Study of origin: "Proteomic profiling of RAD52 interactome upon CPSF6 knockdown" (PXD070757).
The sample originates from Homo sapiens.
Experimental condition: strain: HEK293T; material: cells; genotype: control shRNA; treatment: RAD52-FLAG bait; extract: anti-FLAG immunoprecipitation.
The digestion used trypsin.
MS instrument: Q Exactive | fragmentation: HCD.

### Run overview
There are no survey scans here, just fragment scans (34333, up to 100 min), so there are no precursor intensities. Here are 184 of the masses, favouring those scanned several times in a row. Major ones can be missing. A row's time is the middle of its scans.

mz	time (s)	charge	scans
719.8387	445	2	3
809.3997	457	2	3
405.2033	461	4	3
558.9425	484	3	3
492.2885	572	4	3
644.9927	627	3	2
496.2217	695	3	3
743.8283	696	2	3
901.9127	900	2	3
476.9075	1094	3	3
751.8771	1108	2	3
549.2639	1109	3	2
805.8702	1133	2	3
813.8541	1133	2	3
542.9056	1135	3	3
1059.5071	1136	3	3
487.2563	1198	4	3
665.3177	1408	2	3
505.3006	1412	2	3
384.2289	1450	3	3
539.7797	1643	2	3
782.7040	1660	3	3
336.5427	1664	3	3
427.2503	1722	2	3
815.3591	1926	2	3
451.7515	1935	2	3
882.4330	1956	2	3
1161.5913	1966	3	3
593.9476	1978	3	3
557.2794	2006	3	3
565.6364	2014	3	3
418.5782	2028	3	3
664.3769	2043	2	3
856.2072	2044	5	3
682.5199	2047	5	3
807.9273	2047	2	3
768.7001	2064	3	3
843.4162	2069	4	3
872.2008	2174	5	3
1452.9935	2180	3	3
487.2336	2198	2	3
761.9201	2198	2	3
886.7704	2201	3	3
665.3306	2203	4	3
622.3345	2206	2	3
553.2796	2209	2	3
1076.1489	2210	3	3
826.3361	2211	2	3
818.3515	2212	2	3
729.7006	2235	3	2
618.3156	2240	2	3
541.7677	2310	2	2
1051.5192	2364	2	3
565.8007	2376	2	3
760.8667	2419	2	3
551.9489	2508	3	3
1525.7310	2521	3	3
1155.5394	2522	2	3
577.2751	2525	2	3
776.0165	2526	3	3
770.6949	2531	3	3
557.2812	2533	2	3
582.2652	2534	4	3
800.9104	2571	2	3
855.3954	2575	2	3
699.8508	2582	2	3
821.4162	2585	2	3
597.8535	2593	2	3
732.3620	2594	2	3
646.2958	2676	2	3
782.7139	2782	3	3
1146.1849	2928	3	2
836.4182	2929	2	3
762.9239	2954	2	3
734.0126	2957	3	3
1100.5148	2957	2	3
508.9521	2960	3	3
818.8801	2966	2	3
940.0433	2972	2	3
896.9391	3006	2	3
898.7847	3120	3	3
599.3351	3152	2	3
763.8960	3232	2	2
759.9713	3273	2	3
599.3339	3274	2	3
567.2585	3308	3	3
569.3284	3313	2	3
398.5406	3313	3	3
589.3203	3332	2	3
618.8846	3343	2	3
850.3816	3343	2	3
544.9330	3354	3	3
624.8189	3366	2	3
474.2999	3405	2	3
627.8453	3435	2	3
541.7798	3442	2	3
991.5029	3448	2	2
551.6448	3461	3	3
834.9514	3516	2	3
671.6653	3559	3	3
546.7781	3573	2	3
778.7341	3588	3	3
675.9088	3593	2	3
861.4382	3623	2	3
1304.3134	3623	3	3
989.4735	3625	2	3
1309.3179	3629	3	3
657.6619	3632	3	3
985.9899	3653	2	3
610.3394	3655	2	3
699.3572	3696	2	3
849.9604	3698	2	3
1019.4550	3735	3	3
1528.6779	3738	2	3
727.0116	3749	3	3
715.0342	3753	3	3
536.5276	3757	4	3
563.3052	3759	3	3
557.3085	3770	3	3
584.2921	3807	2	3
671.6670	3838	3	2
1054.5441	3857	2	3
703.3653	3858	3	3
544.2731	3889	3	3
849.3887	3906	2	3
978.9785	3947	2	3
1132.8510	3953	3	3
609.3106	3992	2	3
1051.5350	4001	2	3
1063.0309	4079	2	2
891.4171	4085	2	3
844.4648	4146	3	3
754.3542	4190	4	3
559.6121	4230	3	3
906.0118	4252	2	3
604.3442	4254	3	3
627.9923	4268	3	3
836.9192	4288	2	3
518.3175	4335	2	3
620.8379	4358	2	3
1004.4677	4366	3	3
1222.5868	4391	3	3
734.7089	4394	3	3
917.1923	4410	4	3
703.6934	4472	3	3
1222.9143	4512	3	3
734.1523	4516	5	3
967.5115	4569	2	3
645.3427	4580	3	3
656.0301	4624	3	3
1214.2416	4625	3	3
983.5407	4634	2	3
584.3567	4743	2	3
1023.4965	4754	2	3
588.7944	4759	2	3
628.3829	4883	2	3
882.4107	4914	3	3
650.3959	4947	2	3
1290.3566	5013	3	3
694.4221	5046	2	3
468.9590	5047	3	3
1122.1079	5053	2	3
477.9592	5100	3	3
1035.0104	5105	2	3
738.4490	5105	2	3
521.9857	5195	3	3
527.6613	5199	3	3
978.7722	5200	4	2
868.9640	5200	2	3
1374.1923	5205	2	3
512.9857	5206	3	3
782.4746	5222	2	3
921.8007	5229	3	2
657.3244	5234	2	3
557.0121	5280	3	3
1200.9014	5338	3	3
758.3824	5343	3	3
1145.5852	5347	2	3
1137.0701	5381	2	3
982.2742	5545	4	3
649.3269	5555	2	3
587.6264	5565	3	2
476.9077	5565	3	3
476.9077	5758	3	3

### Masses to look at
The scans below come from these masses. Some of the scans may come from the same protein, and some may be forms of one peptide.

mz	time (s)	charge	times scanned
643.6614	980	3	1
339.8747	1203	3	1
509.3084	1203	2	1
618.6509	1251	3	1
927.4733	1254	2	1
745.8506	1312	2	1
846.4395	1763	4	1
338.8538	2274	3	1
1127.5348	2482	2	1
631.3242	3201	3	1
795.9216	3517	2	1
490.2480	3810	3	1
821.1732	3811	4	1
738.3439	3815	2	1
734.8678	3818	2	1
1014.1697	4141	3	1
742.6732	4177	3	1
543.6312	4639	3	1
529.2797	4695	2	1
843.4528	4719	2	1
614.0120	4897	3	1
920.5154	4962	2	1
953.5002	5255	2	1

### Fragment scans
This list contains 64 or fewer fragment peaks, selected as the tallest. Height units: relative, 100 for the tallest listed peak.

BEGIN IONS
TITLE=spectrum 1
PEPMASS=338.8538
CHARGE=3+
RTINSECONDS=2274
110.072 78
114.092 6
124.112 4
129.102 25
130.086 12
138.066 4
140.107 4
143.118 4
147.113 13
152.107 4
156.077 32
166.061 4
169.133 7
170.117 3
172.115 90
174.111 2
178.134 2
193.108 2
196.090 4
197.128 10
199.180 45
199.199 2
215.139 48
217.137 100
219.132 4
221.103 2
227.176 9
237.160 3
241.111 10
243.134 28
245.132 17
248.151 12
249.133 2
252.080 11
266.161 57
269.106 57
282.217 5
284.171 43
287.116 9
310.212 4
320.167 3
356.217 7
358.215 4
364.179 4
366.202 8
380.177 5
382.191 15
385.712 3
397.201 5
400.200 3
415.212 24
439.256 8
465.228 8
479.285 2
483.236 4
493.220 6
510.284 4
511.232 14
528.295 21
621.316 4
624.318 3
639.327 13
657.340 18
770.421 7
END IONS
Peak annotations: 147.113: y1 | 284.171: y2 | 415.212: y3 | 528.295: y4 | 657.340: y5 | 770.421: y6 | 385.712: y6++ | 245.132: b2 | 358.215: b3 | 129.102: y1-H2O | 130.086: y1-NH3 | 266.161: y2-H2O | 397.201: y3-H2O | 510.284: y4-H2O | 639.327: y5-H2O | 320.167: y5-H2O++ | 217.137: a2 | 356.217: internal ILE | 382.191: internal IMH | 511.232: internal EIMH | 110.072: Imm-H
Plausible peptides: {"MILEIMHK": 0.99}
From: Insulin-like growth factor 2 mRNA-binding protein 1 (IGF2BP1, Q9NZI8)

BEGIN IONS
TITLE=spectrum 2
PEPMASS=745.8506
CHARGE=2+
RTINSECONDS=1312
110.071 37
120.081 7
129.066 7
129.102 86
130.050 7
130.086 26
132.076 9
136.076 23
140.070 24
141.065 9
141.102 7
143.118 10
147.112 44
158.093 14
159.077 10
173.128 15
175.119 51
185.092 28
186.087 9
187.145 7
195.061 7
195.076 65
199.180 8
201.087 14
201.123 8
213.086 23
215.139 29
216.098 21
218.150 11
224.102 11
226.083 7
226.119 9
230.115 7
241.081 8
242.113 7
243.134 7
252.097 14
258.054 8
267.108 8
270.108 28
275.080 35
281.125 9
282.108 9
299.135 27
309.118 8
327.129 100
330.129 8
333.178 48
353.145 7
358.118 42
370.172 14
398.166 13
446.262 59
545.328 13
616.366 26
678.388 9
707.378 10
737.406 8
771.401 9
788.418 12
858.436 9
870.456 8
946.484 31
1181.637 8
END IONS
Peak annotations: 147.112: y1 | 333.178: y3 | 446.262: y4 | 545.328: y5 | 616.366: y6 | 788.418: y8 | 946.484: y10 | 129.102: y1-H2O | 130.086: y1-NH3 | 213.086: b2-H2O | 270.108: b3-H2O | 327.129: b4-H2O | 398.166: b5-H2O | 186.087: internal GGA | 216.098: internal TGG
Plausible peptides: {"ETGGAEGTGDAVLGEK": 0.90}
From: A-kinase anchor protein 1, mitochondrial (AKAP1, Q92667)

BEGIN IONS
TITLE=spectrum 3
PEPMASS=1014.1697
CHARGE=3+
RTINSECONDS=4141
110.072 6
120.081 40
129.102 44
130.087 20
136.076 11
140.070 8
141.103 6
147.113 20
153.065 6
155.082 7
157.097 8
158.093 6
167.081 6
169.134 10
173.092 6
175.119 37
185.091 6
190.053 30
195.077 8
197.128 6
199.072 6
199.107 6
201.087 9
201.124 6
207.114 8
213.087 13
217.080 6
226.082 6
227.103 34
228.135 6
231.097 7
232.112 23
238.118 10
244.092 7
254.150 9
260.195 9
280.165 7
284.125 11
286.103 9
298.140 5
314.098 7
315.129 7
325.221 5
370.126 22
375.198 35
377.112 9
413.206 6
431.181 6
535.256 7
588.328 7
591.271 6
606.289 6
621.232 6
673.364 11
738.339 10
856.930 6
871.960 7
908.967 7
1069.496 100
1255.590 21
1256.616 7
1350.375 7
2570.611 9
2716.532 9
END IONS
Peak annotations: 175.119: y1 | 375.198: y3 | 591.271: y5 | 738.339: y6 | 1069.496: y9 | 1255.590: y11 | 231.097: b2 | 431.181: b4 | 158.093: y1-NH3 | 213.087: b2-H2O | 284.125: b3-H2O | 315.129: internal AEN | 325.221: internal KPV | 377.112: internal TDC[+57.0215] | 120.081: Imm-F
Plausible peptides: {"ETAENSLKKPVTDC[+57.0215]VISVPSFFTDAER": 0.90}
From: Heat shock protein 105 kDa (HSPH1, Q92598)

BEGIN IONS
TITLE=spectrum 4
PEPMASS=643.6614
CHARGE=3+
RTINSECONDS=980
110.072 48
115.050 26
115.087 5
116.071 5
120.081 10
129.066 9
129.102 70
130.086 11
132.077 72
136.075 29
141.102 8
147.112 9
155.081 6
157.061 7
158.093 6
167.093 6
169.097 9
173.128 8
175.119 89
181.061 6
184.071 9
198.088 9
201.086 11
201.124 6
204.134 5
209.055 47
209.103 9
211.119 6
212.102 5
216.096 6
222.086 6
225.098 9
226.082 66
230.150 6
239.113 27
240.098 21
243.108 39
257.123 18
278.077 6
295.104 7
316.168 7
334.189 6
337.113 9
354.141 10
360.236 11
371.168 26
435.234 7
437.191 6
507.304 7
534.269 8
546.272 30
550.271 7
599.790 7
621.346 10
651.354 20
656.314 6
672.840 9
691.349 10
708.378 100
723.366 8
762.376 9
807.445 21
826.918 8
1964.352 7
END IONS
Peak annotations: 175.119: y1 | 360.236: y2 | 507.304: y3 | 621.346: y4 | 708.378: y5 | 807.445: y6 | 672.840: y11++ | 723.366: y12++ | 243.108: b2 | 371.168: b3 | 158.093: y1-NH3 | 691.349: y5-NH3 | 225.098: b2-H2O | 226.082: b2-NH3 | 354.141: b3-NH3 | 173.128: internal TV-CO | 198.088: internal NT-H2O | 201.124: internal TV | 209.103: internal HA | 211.119: internal TH-CO | 216.096: internal NT | 239.113: internal TH | 257.123: internal QQ | 437.191: internal HANN | 534.269: internal SNFK[+57.0215] | 110.072: Imm-H | 120.081: Imm-F
Plausible peptides: {"NQQITHANNTVSNFK[+57.0215]R": 0.90}
From: Heat shock protein 105 kDa (HSPH1, Q92598)

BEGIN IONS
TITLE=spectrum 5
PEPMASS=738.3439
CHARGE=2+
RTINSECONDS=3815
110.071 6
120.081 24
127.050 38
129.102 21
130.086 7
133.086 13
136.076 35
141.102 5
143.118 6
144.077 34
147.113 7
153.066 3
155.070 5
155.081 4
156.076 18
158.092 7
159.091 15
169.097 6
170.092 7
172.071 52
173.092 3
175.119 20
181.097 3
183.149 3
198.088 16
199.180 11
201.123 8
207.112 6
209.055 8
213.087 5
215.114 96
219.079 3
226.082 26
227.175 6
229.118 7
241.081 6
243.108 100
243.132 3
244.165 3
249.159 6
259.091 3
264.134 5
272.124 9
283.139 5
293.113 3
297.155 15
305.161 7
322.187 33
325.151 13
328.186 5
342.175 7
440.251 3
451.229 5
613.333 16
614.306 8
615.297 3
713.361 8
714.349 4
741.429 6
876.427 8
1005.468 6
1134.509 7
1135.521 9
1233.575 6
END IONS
Peak annotations: 175.119: y1 | 322.187: y2 | 451.229: y3 | 713.361: y5 | 876.427: y6 | 1005.468: y7 | 1134.509: y8 | 1233.575: y9 | 172.071: b1 | 243.108: b2 | 342.175: b3 | 158.092: y1-NH3 | 305.161: y2-NH3 | 226.082: b2-NH3 | 325.151: b3-NH3 | 144.077: a1 | 215.114: a2 | 201.123: internal VE-CO | 229.118: internal VE | 241.081: internal EE-H2O | 259.091: internal EE | 293.113: internal EY | 120.081: Imm-F | 136.076: Imm-Y | 1135.521: y8 M+1
Plausible peptides: {"[+57.0215]-NAVEEYVYEFR": 0.80}
From: Heat shock protein 105 kDa (HSPH1, Q92598), if the peptide is right

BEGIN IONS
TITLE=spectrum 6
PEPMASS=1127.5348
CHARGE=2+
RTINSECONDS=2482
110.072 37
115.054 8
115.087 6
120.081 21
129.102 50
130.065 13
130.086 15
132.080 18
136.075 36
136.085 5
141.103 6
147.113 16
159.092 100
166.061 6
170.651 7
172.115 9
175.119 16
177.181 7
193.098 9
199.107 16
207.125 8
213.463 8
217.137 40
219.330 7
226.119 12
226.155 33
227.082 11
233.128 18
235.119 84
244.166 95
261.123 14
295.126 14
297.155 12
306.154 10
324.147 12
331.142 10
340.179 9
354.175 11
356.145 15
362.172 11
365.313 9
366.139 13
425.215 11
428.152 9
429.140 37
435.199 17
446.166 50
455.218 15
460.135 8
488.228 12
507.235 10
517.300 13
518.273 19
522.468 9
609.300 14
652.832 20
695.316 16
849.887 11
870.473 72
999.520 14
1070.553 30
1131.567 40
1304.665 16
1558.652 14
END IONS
Peak annotations: 147.113: y1 | 244.166: y2 | 517.300: y5 | 870.473: y8 | 999.520: y9 | 1070.553: y10 | 1304.665: y12 | 652.832: y12++ | 488.228: b4 | 129.102: y1-H2O | 130.086: y1-NH3 | 226.155: y2-H2O | 217.137: a2 | 331.142: internal WGS | 425.215: internal PQQA | 435.199: internal PHAE | 446.166: internal WGSD | 695.316: internal PYPHAE | 110.072: Imm-H | 136.075: Imm-Y | 159.092: Imm-W
Plausible peptides: {"MLWGSDPYPHAEPQQATTPK": 0.90}
From: Protein PRRC2C (PRRC2C, Q9Y520)

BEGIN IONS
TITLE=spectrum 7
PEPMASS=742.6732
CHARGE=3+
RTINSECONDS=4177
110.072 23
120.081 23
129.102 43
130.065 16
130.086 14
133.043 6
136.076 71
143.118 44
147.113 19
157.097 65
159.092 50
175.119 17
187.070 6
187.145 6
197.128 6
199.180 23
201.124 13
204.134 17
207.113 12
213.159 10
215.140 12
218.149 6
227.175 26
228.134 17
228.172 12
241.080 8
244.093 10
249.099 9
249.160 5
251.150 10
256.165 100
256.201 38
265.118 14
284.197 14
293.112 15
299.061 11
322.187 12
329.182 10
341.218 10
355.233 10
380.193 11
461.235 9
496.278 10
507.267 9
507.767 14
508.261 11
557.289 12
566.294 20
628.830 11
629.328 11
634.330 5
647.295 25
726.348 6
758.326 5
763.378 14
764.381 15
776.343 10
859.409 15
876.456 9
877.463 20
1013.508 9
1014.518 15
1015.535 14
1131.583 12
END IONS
Peak annotations: 147.113: y1 | 218.149: y2 | 461.235: y4 | 647.295: y6 | 776.343: y7 | 284.197: b2 | 859.409: b7 | 129.102: y1-H2O | 130.086: y1-NH3 | 201.124: y2-NH3 | 329.182: y3-NH3 | 758.326: y7-H2O | 496.278: b4-H2O | 143.118: a1 | 256.201: a2 | 136.076: Imm-Y | 159.092: Imm-W
Plausible peptides: {"[+57.0215]-LLTETEDWLYEEGEDQAK": 0.35}
From: Heat shock protein 105 kDa (HSPH1, Q92598), if the peptide is right

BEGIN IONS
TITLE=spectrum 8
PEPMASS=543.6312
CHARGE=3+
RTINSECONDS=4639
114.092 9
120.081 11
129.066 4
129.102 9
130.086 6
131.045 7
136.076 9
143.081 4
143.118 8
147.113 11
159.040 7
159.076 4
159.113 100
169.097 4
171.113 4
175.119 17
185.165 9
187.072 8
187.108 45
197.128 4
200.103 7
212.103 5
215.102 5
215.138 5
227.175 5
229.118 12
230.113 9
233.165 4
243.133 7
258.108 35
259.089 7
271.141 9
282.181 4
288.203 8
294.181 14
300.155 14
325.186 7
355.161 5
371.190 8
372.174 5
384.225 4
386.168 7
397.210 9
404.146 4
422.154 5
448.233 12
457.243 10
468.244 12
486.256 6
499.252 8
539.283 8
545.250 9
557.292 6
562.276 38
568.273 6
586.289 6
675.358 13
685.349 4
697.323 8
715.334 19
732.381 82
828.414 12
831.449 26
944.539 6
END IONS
Peak annotations: 175.119: y1 | 288.203: y2 | 448.233: y3 | 562.276: y4 | 675.358: y5 | 732.381: y6 | 831.449: y7 | 944.539: y8 | 187.108: b2 | 486.256: b5 | 557.292: b6 | 685.349: b7 | 545.250: y4-NH3 | 169.097: b2-H2O | 282.181: b3-H2O | 397.210: b4-H2O | 468.244: b5-H2O | 539.283: b6-H2O | 159.113: a2 | 143.081: internal AA | 143.118: internal GL-CO | 159.076: internal DA-CO | 171.113: internal GL | 187.072: internal DA | 200.103: internal AQ | 229.118: internal LD | 258.108: internal DAA | 271.141: internal AAQ | 300.155: internal LDA | 371.190: internal LDAA | 384.225: internal AAQI | 386.168: internal DAAQ
Plausible peptides: {"SVLDAAQIVGLNC[+57.0215]LR": 0.99}
From: Heat shock protein 105 kDa (HSPH1, Q92598)

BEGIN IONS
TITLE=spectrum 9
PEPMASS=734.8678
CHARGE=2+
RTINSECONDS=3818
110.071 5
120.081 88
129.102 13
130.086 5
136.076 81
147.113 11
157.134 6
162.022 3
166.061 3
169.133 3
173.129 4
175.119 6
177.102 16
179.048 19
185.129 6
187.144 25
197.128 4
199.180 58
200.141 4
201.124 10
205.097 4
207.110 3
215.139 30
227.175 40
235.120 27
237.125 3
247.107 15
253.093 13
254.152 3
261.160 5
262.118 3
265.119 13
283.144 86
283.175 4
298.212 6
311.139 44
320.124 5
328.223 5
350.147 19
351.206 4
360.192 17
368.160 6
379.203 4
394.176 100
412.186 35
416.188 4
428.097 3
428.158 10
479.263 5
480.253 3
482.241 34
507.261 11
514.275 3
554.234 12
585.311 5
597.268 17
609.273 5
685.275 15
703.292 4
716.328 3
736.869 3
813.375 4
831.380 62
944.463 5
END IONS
Peak annotations: 147.113: y1 | 482.241: y4 | 597.268: y5 | 831.380: y7 | 944.463: y8 | 311.139: b2 | 412.186: b3 | 129.102: y1-H2O | 130.086: y1-NH3 | 813.375: y7-H2O | 394.176: b3-H2O | 507.261: b4-H2O | 283.144: a2 | 177.102: internal FG-CO | 187.144: internal TL-CO | 197.128: internal TL-H2O | 199.180: internal LI-CO | 205.097: internal FG | 215.139: internal TL | 227.175: internal LI | 235.120: internal PH | 237.125: internal YT-CO | 247.107: internal YT-H2O | 253.093: internal HD | 265.119: internal YT | 320.124: internal DFG | 328.223: internal TLI | 350.147: internal PHD | 554.234: internal PHDFG | 685.275: internal PHDFGM | 110.071: Imm-H | 120.081: Imm-F | 136.076: Imm-Y
Plausible peptides: {"FYTLIPHDFGMK": 0.99}
From: Poly [ADP-ribose] polymerase 1 (PARP1, P09874)

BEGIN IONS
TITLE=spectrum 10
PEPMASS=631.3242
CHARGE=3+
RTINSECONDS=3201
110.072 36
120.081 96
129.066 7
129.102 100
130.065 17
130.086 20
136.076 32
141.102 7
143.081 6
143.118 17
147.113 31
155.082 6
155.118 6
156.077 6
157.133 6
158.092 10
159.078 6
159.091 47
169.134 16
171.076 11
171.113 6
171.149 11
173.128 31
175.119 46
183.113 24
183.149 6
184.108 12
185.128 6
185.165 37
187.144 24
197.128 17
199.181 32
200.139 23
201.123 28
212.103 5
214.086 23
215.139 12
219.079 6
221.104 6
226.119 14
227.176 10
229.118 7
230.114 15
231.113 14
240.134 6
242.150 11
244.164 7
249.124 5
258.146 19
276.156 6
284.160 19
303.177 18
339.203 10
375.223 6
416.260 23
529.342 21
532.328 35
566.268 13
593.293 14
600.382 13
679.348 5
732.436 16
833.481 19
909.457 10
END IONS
Peak annotations: 147.113: y1 | 276.156: y2 | 375.223: y3 | 593.293: y5 | 566.268: b5 | 679.348: b6 | 130.086: y1-NH3 | 258.146: y2-H2O | 909.457: b8-H2O | 129.102: a1 | 110.072: Imm-H | 120.081: Imm-F
Plausible peptides: {"[+57.0215]-VNTHGIFTISTASMVEK": 0.35}
From: Heat shock protein 105 kDa (HSPH1, Q92598), if the peptide is right

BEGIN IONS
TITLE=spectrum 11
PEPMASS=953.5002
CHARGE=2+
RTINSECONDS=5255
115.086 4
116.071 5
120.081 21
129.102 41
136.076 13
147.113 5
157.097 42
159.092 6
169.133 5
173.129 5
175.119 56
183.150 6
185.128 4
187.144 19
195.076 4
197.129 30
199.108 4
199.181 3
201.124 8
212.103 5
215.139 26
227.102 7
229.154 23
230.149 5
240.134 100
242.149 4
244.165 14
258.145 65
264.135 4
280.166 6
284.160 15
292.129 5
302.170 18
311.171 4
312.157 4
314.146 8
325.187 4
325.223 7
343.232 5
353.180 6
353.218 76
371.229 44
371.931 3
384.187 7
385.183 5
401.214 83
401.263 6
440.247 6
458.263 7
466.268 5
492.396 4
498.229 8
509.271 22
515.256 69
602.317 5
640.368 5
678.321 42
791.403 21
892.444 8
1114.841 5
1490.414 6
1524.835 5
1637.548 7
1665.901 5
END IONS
Peak annotations: 175.119: y1 | 401.214: y3 | 515.256: y4 | 678.321: y5 | 791.403: y6 | 892.444: y7 | 157.097: b1 | 258.145: b2 | 371.229: b3 | 458.263: b4 | 384.187: y3-NH3 | 498.229: y4-NH3 | 240.134: b2-H2O | 353.218: b3-H2O | 440.247: b4-H2O | 640.368: b6-H2O | 129.102: a1 | 230.149: a2 | 343.232: a3 | 173.129: internal IS-CO | 187.144: internal TI-CO | 197.129: internal TI-H2O | 199.108: internal PE-CO | 201.124: internal IS | 212.103: internal NP | 215.139: internal TI | 227.102: internal PE | 242.149: internal LQ | 284.160: internal TIS-H2O | 302.170: internal TIS | 136.076: Imm-Y
Plausible peptides: {"[+43.0058]-ITISSLQDLTLYNPER": 0.90}
From: Insulin-like growth factor 2 mRNA-binding protein 1 (IGF2BP1, Q9NZI8)

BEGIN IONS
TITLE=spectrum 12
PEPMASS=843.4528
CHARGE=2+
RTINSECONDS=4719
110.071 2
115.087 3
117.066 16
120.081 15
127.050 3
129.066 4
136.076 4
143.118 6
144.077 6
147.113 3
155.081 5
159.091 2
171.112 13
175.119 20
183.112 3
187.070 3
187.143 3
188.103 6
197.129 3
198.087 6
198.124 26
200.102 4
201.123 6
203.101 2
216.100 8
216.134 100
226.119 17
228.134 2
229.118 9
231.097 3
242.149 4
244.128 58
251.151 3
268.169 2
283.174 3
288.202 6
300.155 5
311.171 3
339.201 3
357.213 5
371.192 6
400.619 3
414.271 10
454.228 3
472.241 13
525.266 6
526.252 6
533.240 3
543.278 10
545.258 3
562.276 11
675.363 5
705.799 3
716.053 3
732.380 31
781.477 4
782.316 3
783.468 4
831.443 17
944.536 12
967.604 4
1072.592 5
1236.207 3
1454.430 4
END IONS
Compared with scan 8, the neutral mass is about 57.02 Da heavier. The peaks in common include scan 8's y1, y2, y4, y5, y6, y7 and y8. Moved by the same mass: scan 8's b2 to 244.128, b5 to 543.278.
Peak annotations: 175.119: y1 | 288.202: y2 | 562.276: y4 | 675.363: y5 | 732.380: y6 | 831.443: y7 | 944.536: y8 | 1072.592: y9 | 244.128: b2 | 357.213: b3 | 472.241: b4 | 543.278: b5 | 226.119: b2-H2O | 339.201: b3-H2O | 454.228: b4-H2O | 525.266: b5-H2O | 117.066: a1 | 216.134: a2 | 143.118: internal GL-CO | 171.112: internal GL | 187.070: internal DA | 200.102: internal AQ | 201.123: internal LD-CO | 228.134: internal LN | 229.118: internal LD | 242.149: internal QI | 300.155: internal LDA | 371.192: internal LDAA
Plausible peptides: {"[+57.0215]-SVLDAAQIVGLNC[+57.0215]LR": 0.70}
From: Heat shock protein 105 kDa (HSPH1, Q92598), if the peptide is right

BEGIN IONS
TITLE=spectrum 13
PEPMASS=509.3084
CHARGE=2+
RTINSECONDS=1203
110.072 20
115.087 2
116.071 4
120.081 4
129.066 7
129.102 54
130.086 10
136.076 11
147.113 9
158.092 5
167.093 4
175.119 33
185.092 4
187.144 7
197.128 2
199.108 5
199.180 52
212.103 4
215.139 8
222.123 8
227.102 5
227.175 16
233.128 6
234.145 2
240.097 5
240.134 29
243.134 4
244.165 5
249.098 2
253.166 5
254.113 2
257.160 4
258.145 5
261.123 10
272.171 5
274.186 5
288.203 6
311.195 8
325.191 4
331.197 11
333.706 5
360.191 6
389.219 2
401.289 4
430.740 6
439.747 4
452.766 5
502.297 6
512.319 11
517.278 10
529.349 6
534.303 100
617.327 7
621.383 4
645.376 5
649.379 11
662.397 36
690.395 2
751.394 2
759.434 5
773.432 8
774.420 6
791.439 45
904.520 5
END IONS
Peak annotations: 175.119: y1 | 274.186: y2 | 534.303: y4 | 662.397: y5 | 791.439: y6 | 904.520: y7 | 452.766: y7++ | 227.175: b2 | 158.092: y1-NH3 | 257.160: y2-NH3 | 517.278: y4-NH3 | 645.376: y5-NH3 | 773.432: y6-H2O | 774.420: y6-NH3 | 234.145: b4-NH3++ | 199.180: a2 | 215.139: internal LE-CO | 233.128: internal PY-CO | 240.134: internal EK-H2O | 243.134: internal LE | 258.145: internal EK | 261.123: internal PY | 360.191: internal PYV | 389.219: internal KPY | 136.076: Imm-Y
Plausible peptides: {"LLEKPYVR": 0.99}
From: Protein PRRC2C (PRRC2C, Q9Y520)

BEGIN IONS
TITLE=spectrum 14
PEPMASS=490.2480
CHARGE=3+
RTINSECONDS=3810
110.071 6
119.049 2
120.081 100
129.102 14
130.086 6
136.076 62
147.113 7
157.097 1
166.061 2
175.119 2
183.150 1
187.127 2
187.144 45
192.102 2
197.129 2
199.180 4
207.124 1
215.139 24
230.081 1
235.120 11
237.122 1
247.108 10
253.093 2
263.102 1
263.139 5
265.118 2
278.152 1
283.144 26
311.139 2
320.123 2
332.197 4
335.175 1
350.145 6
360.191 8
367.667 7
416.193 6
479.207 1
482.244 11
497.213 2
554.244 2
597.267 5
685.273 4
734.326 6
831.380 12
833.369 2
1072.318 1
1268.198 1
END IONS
The same neutral mass as scan 9, at another charge and at about the same time. The peaks in common include that scan's b2, y1, y4, y5 and y7.
Peak annotations: 147.113: y1 | 278.152: y2 | 335.175: y3 | 482.244: y4 | 597.267: y5 | 734.326: y6 | 367.667: y6++ | 831.380: y7 | 416.193: y7++ | 311.139: b2 | 129.102: y1-H2O | 130.086: y1-NH3 | 283.144: a2 | 187.144: internal TL-CO | 197.129: internal TL-H2O | 207.124: internal PH-CO | 215.139: internal TL | 235.120: internal PH | 237.122: internal YT-CO | 247.108: internal YT-H2O | 253.093: internal HD | 263.102: internal DF | 265.118: internal YT | 320.123: internal DFG | 350.145: internal PHD | 497.213: internal PHDF | 685.273: internal PHDFGM | 110.071: Imm-H | 120.081: Imm-F | 136.076: Imm-Y
Plausible peptides: {"FYTLIPHDFGMK": 0.99}
From: Poly [ADP-ribose] polymerase 1 (PARP1, P09874)

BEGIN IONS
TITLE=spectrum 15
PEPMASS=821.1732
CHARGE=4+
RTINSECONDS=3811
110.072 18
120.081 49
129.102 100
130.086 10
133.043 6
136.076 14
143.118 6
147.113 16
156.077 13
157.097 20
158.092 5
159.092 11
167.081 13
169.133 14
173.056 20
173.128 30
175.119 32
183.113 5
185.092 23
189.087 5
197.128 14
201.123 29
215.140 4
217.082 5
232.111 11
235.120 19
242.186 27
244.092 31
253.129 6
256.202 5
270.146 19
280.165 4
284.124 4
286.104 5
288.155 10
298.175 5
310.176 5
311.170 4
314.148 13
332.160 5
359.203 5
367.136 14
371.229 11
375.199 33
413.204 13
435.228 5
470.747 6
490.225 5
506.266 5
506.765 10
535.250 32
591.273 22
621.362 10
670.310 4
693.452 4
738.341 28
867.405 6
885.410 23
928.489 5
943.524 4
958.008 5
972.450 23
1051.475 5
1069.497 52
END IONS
Against scan 3, this peptide measures about 241.18 Da heavier. The peaks in common include that scan's y1, y3, y5, y6 and y9.
Peak annotations: 175.119: y1 | 375.199: y3 | 490.225: y4 | 591.273: y5 | 738.341: y6 | 885.410: y7 | 972.450: y8 | 1069.497: y9 | 535.250: y9++ | 242.186: b2 | 371.229: b3 | 158.092: y1-NH3 | 867.405: y7-H2O | 1051.475: y9-H2O | 280.165: internal PVT-H2O | 298.175: internal PVT | 314.148: internal PSF-H2O | 332.160: internal PSF | 413.204: internal PVTD | 120.081: Imm-F | 133.043: Imm-C(cam)
Plausible peptides: {"LKETAENSLKKPVTDC[+57.0215]VISVPSFFTDAER": 0.90}
From: Heat shock protein 105 kDa (HSPH1, Q92598)

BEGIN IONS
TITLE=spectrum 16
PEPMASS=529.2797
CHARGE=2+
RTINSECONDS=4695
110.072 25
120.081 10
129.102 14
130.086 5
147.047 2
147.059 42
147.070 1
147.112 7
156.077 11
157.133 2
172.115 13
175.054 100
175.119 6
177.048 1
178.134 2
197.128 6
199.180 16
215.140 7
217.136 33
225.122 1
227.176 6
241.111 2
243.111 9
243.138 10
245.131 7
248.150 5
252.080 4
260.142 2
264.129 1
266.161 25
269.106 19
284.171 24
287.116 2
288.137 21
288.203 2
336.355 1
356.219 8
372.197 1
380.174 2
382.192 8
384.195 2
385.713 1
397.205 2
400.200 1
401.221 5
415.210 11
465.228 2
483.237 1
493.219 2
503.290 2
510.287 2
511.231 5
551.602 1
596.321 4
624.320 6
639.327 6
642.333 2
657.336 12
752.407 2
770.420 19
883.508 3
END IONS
Against scan 1, this peptide measures about 43.01 Da heavier. The peaks in common include that scan's y1, y2, y3, y5, y6 and y6++. Shifted by that mass: scan 1's b2 to 288.137, b3 to 401.221.
Peak annotations: 147.112: y1 | 284.171: y2 | 415.210: y3 | 657.336: y5 | 770.420: y6 | 385.713: y6++ | 883.508: y7 | 175.054: b1 | 288.137: b2 | 401.221: b3 | 129.102: y1-H2O | 130.086: y1-NH3 | 266.161: y2-H2O | 510.287: y4-H2O | 639.327: y5-H2O | 752.407: y6-H2O | 147.059: a1 | 260.142: a2 | 199.180: internal IL-CO | 217.136: internal IM-CO | 227.176: internal IL | 241.111: internal MH-CO | 245.131: internal IM | 269.106: internal MH | 356.219: internal ILE | 382.192: internal IMH | 511.231: internal EIMH | 110.072: Imm-H
Plausible peptides: {"[+43.0058]-MILEIMHK": 0.90}
From: Insulin-like growth factor 2 mRNA-binding protein 1 (IGF2BP1, Q9NZI8)

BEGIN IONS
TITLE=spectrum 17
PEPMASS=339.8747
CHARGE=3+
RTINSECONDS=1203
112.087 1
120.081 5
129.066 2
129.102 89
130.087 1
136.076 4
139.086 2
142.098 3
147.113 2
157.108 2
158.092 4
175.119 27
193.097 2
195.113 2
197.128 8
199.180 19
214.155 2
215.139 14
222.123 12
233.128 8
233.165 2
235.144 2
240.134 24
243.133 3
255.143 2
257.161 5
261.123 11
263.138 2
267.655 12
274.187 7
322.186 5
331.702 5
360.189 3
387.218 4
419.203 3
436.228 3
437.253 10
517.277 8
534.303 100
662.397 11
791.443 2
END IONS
Same neutral mass as scan 13, in a different charge state and at about the same time. Recurring here: scan 13's y1, y2, y4, y5 and y6.
Peak annotations: 175.119: y1 | 274.187: y2 | 437.253: y3 | 534.303: y4 | 267.655: y4++ | 662.397: y5 | 331.702: y5++ | 791.443: y6 | 157.108: y1-H2O | 158.092: y1-NH3 | 257.161: y2-NH3 | 517.277: y4-NH3 | 387.218: y6-H2O++ | 199.180: a2 | 215.139: internal LE-CO | 233.128: internal PY-CO | 235.144: internal YV-CO | 243.133: internal LE | 261.123: internal PY | 263.138: internal YV | 360.189: internal PYV | 112.087: Imm-R-NH3 | 136.076: Imm-Y
Plausible peptides: {"LLEKPYVR": 0.99}
From: Protein PRRC2C (PRRC2C, Q9Y520)

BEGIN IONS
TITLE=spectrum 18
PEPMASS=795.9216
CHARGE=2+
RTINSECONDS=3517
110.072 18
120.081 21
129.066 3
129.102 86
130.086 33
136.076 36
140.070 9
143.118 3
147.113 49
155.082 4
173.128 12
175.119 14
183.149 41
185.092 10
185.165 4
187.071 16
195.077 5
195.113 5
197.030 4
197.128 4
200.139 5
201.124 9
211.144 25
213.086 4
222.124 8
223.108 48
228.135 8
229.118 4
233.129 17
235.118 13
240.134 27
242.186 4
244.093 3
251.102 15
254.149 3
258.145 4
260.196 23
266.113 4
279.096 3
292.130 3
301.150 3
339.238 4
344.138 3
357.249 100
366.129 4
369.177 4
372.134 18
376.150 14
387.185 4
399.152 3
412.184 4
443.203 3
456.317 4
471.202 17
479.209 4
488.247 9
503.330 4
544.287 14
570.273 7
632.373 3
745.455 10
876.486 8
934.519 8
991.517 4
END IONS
Peak annotations: none made
Plausible peptides: not identified

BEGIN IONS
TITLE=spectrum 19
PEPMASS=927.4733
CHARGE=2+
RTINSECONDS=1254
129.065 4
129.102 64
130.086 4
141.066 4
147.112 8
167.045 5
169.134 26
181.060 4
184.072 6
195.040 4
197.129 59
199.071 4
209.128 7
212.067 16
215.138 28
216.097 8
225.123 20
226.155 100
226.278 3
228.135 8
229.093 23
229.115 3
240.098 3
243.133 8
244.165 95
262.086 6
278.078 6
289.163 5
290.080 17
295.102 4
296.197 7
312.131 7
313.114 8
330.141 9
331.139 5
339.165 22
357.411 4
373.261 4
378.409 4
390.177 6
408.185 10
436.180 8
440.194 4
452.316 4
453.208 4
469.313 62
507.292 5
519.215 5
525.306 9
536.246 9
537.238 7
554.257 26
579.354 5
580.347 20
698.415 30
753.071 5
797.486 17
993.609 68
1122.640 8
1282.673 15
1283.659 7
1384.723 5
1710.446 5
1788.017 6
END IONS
Peak annotations: 147.112: y1 | 244.165: y2 | 469.313: y4 | 698.415: y6 | 797.486: y7 | 993.609: y9 | 1122.640: y10 | 1282.673: y11 | 243.133: b2 | 129.102: y1-H2O | 130.086: y1-NH3 | 226.155: y2-H2O | 580.347: y5-NH3 | 225.123: b2-H2O | 339.165: b3-H2O | 453.208: b4-H2O | 554.257: b5-H2O | 215.138: a2 | 169.134: internal PV-CO | 197.129: internal PV | 216.097: internal NT | 228.135: internal LN | 229.093: internal NN | 262.086: internal TC[+57.0215] | 290.080: internal C[+57.0215]E | 296.197: internal PVV | 312.131: internal NNT-H2O | 330.141: internal NNT
Plausible peptides: {"ELNNTC[+57.0215]EPVVTQPKPK": 0.99}
From: Heat shock protein 105 kDa (HSPH1, Q92598)

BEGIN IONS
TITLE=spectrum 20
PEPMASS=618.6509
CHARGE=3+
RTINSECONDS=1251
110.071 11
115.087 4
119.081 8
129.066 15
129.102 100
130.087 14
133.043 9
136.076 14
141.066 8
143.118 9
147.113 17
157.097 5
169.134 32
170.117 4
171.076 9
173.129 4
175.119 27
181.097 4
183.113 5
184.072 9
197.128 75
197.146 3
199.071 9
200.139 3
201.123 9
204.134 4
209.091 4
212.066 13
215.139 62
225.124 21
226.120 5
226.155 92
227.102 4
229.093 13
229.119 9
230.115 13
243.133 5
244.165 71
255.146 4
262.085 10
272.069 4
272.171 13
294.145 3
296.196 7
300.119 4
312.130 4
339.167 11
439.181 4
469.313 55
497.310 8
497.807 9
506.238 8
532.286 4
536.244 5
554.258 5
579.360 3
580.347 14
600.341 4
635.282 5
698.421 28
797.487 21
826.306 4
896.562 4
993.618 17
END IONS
Same neutral mass as scan 19, in a different charge state and at about the same time. Recurring here: scan 19's b2, y1, y2, y4, y6, y7 and y9.
Peak annotations: 147.113: y1 | 244.165: y2 | 469.313: y4 | 698.421: y6 | 797.487: y7 | 896.562: y8 | 993.618: y9 | 497.310: y9++ | 243.133: b2 | 129.102: y1-H2O | 130.087: y1-NH3 | 226.155: y2-H2O | 580.347: y5-NH3 | 225.124: b2-H2O | 339.167: b3-H2O | 554.258: b5-H2O | 215.139: a2 | 296.196: internal PVV | 133.043: Imm-C(cam) | 497.807: y9++ M+1
Plausible peptides: {"ELNNTC[+57.0215]EPVVTQPKPK": 0.99}
From: Heat shock protein 105 kDa (HSPH1, Q92598)

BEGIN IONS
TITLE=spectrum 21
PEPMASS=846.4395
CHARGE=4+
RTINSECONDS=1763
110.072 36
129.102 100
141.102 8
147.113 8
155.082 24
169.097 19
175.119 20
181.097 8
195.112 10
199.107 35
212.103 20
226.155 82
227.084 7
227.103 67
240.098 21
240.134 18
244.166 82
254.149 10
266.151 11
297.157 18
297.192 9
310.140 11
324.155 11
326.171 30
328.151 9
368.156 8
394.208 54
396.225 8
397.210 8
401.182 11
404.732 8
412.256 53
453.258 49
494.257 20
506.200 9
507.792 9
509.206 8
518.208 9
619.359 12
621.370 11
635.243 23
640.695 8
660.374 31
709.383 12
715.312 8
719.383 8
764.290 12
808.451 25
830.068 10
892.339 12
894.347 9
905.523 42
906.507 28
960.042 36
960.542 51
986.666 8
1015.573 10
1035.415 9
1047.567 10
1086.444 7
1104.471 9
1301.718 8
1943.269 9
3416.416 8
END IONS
Peak annotations: 147.113: y1 | 244.166: y2 | 412.256: y4 | 808.451: y8 | 404.732: y8++ | 453.258: y9++ | 960.042: y20++ | 1301.718: y26++ | 129.102: y1-H2O | 226.155: y2-H2O | 297.192: y3-H2O | 240.098: b2-H2O | 368.156: b3-H2O | 506.200: b4-NH3 | 635.243: b5-NH3 | 764.290: b6-NH3 | 892.339: b7-H2O | 240.134: internal AAP | 254.149: internal PGV | 266.151: internal PPA | 297.157: internal PAQ | 310.140: internal TPE-H2O | 324.155: internal PPE | 326.171: internal PEV | 328.151: internal TPE | 394.208: internal PPAQ | 396.225: internal PGVAA | 397.210: internal PEVA | 494.257: internal PPEVA | 619.359: internal PPAQPK | 110.072: Imm-H | 960.542: y20++ M+1
Plausible peptides: {"QEQHEEEKTPEVPPAQPKPGVAAPPEVAPAPK": 0.90}
From: Protein PRRC2C (PRRC2C, Q9Y520)

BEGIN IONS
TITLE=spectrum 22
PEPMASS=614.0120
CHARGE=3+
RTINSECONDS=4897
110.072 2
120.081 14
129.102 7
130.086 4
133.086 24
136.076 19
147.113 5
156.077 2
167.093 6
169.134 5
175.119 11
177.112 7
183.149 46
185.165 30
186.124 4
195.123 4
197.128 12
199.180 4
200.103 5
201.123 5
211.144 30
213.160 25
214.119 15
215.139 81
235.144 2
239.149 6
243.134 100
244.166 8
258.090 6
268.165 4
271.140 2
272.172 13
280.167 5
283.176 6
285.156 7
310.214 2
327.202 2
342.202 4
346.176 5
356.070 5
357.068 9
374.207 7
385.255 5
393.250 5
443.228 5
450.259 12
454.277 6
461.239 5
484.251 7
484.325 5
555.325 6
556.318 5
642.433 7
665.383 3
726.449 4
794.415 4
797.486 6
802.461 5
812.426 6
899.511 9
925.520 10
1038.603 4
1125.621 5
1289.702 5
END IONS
Peak annotations: 147.113: y1 | 454.277: y3 | 555.325: y4 | 812.426: y6 | 1038.603: y8 | 1125.621: y9 | 243.134: b2 | 342.202: b3 | 129.102: y1-H2O | 130.086: y1-NH3 | 794.415: y6-H2O | 215.139: a2 | 310.214: internal VPL | 374.207: internal PLY | 461.239: internal PLYS | 110.072: Imm-H | 136.076: Imm-Y
Plausible peptides: {"IEVPLYSLLEQTH[+57.0215]LK": 0.75}
From: Heat shock protein 105 kDa (HSPH1, Q92598), if the peptide is right

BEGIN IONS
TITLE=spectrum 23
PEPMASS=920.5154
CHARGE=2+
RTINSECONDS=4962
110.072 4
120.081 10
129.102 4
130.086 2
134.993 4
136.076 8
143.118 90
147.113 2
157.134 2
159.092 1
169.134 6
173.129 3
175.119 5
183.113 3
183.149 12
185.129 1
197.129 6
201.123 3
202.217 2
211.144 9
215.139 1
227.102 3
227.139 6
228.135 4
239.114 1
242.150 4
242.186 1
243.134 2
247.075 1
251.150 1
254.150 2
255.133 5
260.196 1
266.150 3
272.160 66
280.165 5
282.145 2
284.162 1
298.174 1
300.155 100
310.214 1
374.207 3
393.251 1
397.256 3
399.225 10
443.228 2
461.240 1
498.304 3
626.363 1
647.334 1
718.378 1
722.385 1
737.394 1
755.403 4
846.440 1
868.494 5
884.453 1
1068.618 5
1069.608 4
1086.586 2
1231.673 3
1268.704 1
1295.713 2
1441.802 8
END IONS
Peak annotations: 147.113: y1 | 260.196: y2 | 397.256: y3 | 498.304: y4 | 626.363: y5 | 755.403: y6 | 868.494: y7 | 1068.618: y9 | 1231.673: y10 | 1441.802: y12 | 300.155: b2 | 399.225: b3 | 129.102: y1-H2O | 130.086: y1-NH3 | 242.186: y2-H2O | 737.394: y6-H2O | 282.145: b2-H2O | 143.118: a1 | 272.160: a2 | 169.134: internal VP-CO | 173.129: internal SL-CO | 183.113: internal SL-H2O | 183.149: internal PL-CO | 197.129: internal VP | 201.123: internal SL | 211.144: internal PL | 215.139: internal LE-CO | 239.114: internal TH | 243.134: internal LE | 251.150: internal HL | 310.214: internal VPL | 374.207: internal PLY | 461.240: internal PLYS | 110.072: Imm-H | 136.076: Imm-Y
Plausible peptides: {"[+57.0215]-IEVPLYSLLEQTHLK": 0.70}
From: Heat shock protein 105 kDa (HSPH1, Q92598), if the peptide is right

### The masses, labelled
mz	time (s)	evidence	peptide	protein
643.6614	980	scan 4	NQQITHANNTVSNFK[+57.0215]R	HSPH1
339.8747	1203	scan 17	LLEKPYVR	PRRC2C
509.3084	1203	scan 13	LLEKPYVR	PRRC2C
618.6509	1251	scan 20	ELNNTC[+57.0215]EPVVTQPKPK	HSPH1
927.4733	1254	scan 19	ELNNTC[+57.0215]EPVVTQPKPK	HSPH1
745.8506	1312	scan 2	ETGGAEGTGDAVLGEK	AKAP1
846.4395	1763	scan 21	QEQHEEEKTPEVPPAQPKPGVAAPPEVAPAPK	PRRC2C
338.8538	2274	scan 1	MILEIMHK	IGF2BP1
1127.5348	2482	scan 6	MLWGSDPYPHAEPQQATTPK	PRRC2C
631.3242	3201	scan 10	[+57.0215]-VNTHGIFTISTASMVEK (only a guess)	HSPH1, if the peptide is right
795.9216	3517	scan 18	unknown	-
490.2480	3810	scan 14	FYTLIPHDFGMK	PARP1
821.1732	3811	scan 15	LKETAENSLKKPVTDC[+57.0215]VISVPSFFTDAER	HSPH1
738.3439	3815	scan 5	[+57.0215]-NAVEEYVYEFR (uncertain)	HSPH1, if the peptide is right
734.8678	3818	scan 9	FYTLIPHDFGMK	PARP1
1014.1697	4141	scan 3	ETAENSLKKPVTDC[+57.0215]VISVPSFFTDAER	HSPH1
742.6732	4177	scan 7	[+57.0215]-LLTETEDWLYEEGEDQAK (only a guess)	HSPH1, if the peptide is right
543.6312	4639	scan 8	SVLDAAQIVGLNC[+57.0215]LR	HSPH1
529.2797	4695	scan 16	[+43.0058]-MILEIMHK	IGF2BP1
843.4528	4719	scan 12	[+57.0215]-SVLDAAQIVGLNC[+57.0215]LR (uncertain)	HSPH1, if the peptide is right
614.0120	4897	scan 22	IEVPLYSLLEQTH[+57.0215]LK (uncertain)	HSPH1, if the peptide is right
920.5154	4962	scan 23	[+57.0215]-IEVPLYSLLEQTHLK (uncertain)	HSPH1, if the peptide is right
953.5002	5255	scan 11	[+43.0058]-ITISSLQDLTLYNPER	IGF2BP1

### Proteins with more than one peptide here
- Scans 1, 11 and 16: 2 peptides of Insulin-like growth factor 2 mRNA-binding protein 1 (IGF2BP1, Q9NZI8). These scans cover residues 259-266 and 310-325 of its 577 residues.
- Scans 3, 4, 8, 15, 19 and 20: 5 peptides of Heat shock protein 105 kDa (HSPH1, Q92598). These scans cover residues 54-69, 125-153, 155-169 and 791-806 of its 858 residues. Scans 5, 7, 10, 12, 22 and 23 may belong here too.
- Scans 6, 13, 17 and 21: 3 peptides of Protein PRRC2C (PRRC2C, Q9Y520). These scans cover residues 88-119, 805-824 and 1317-1324 of its 2896 residues.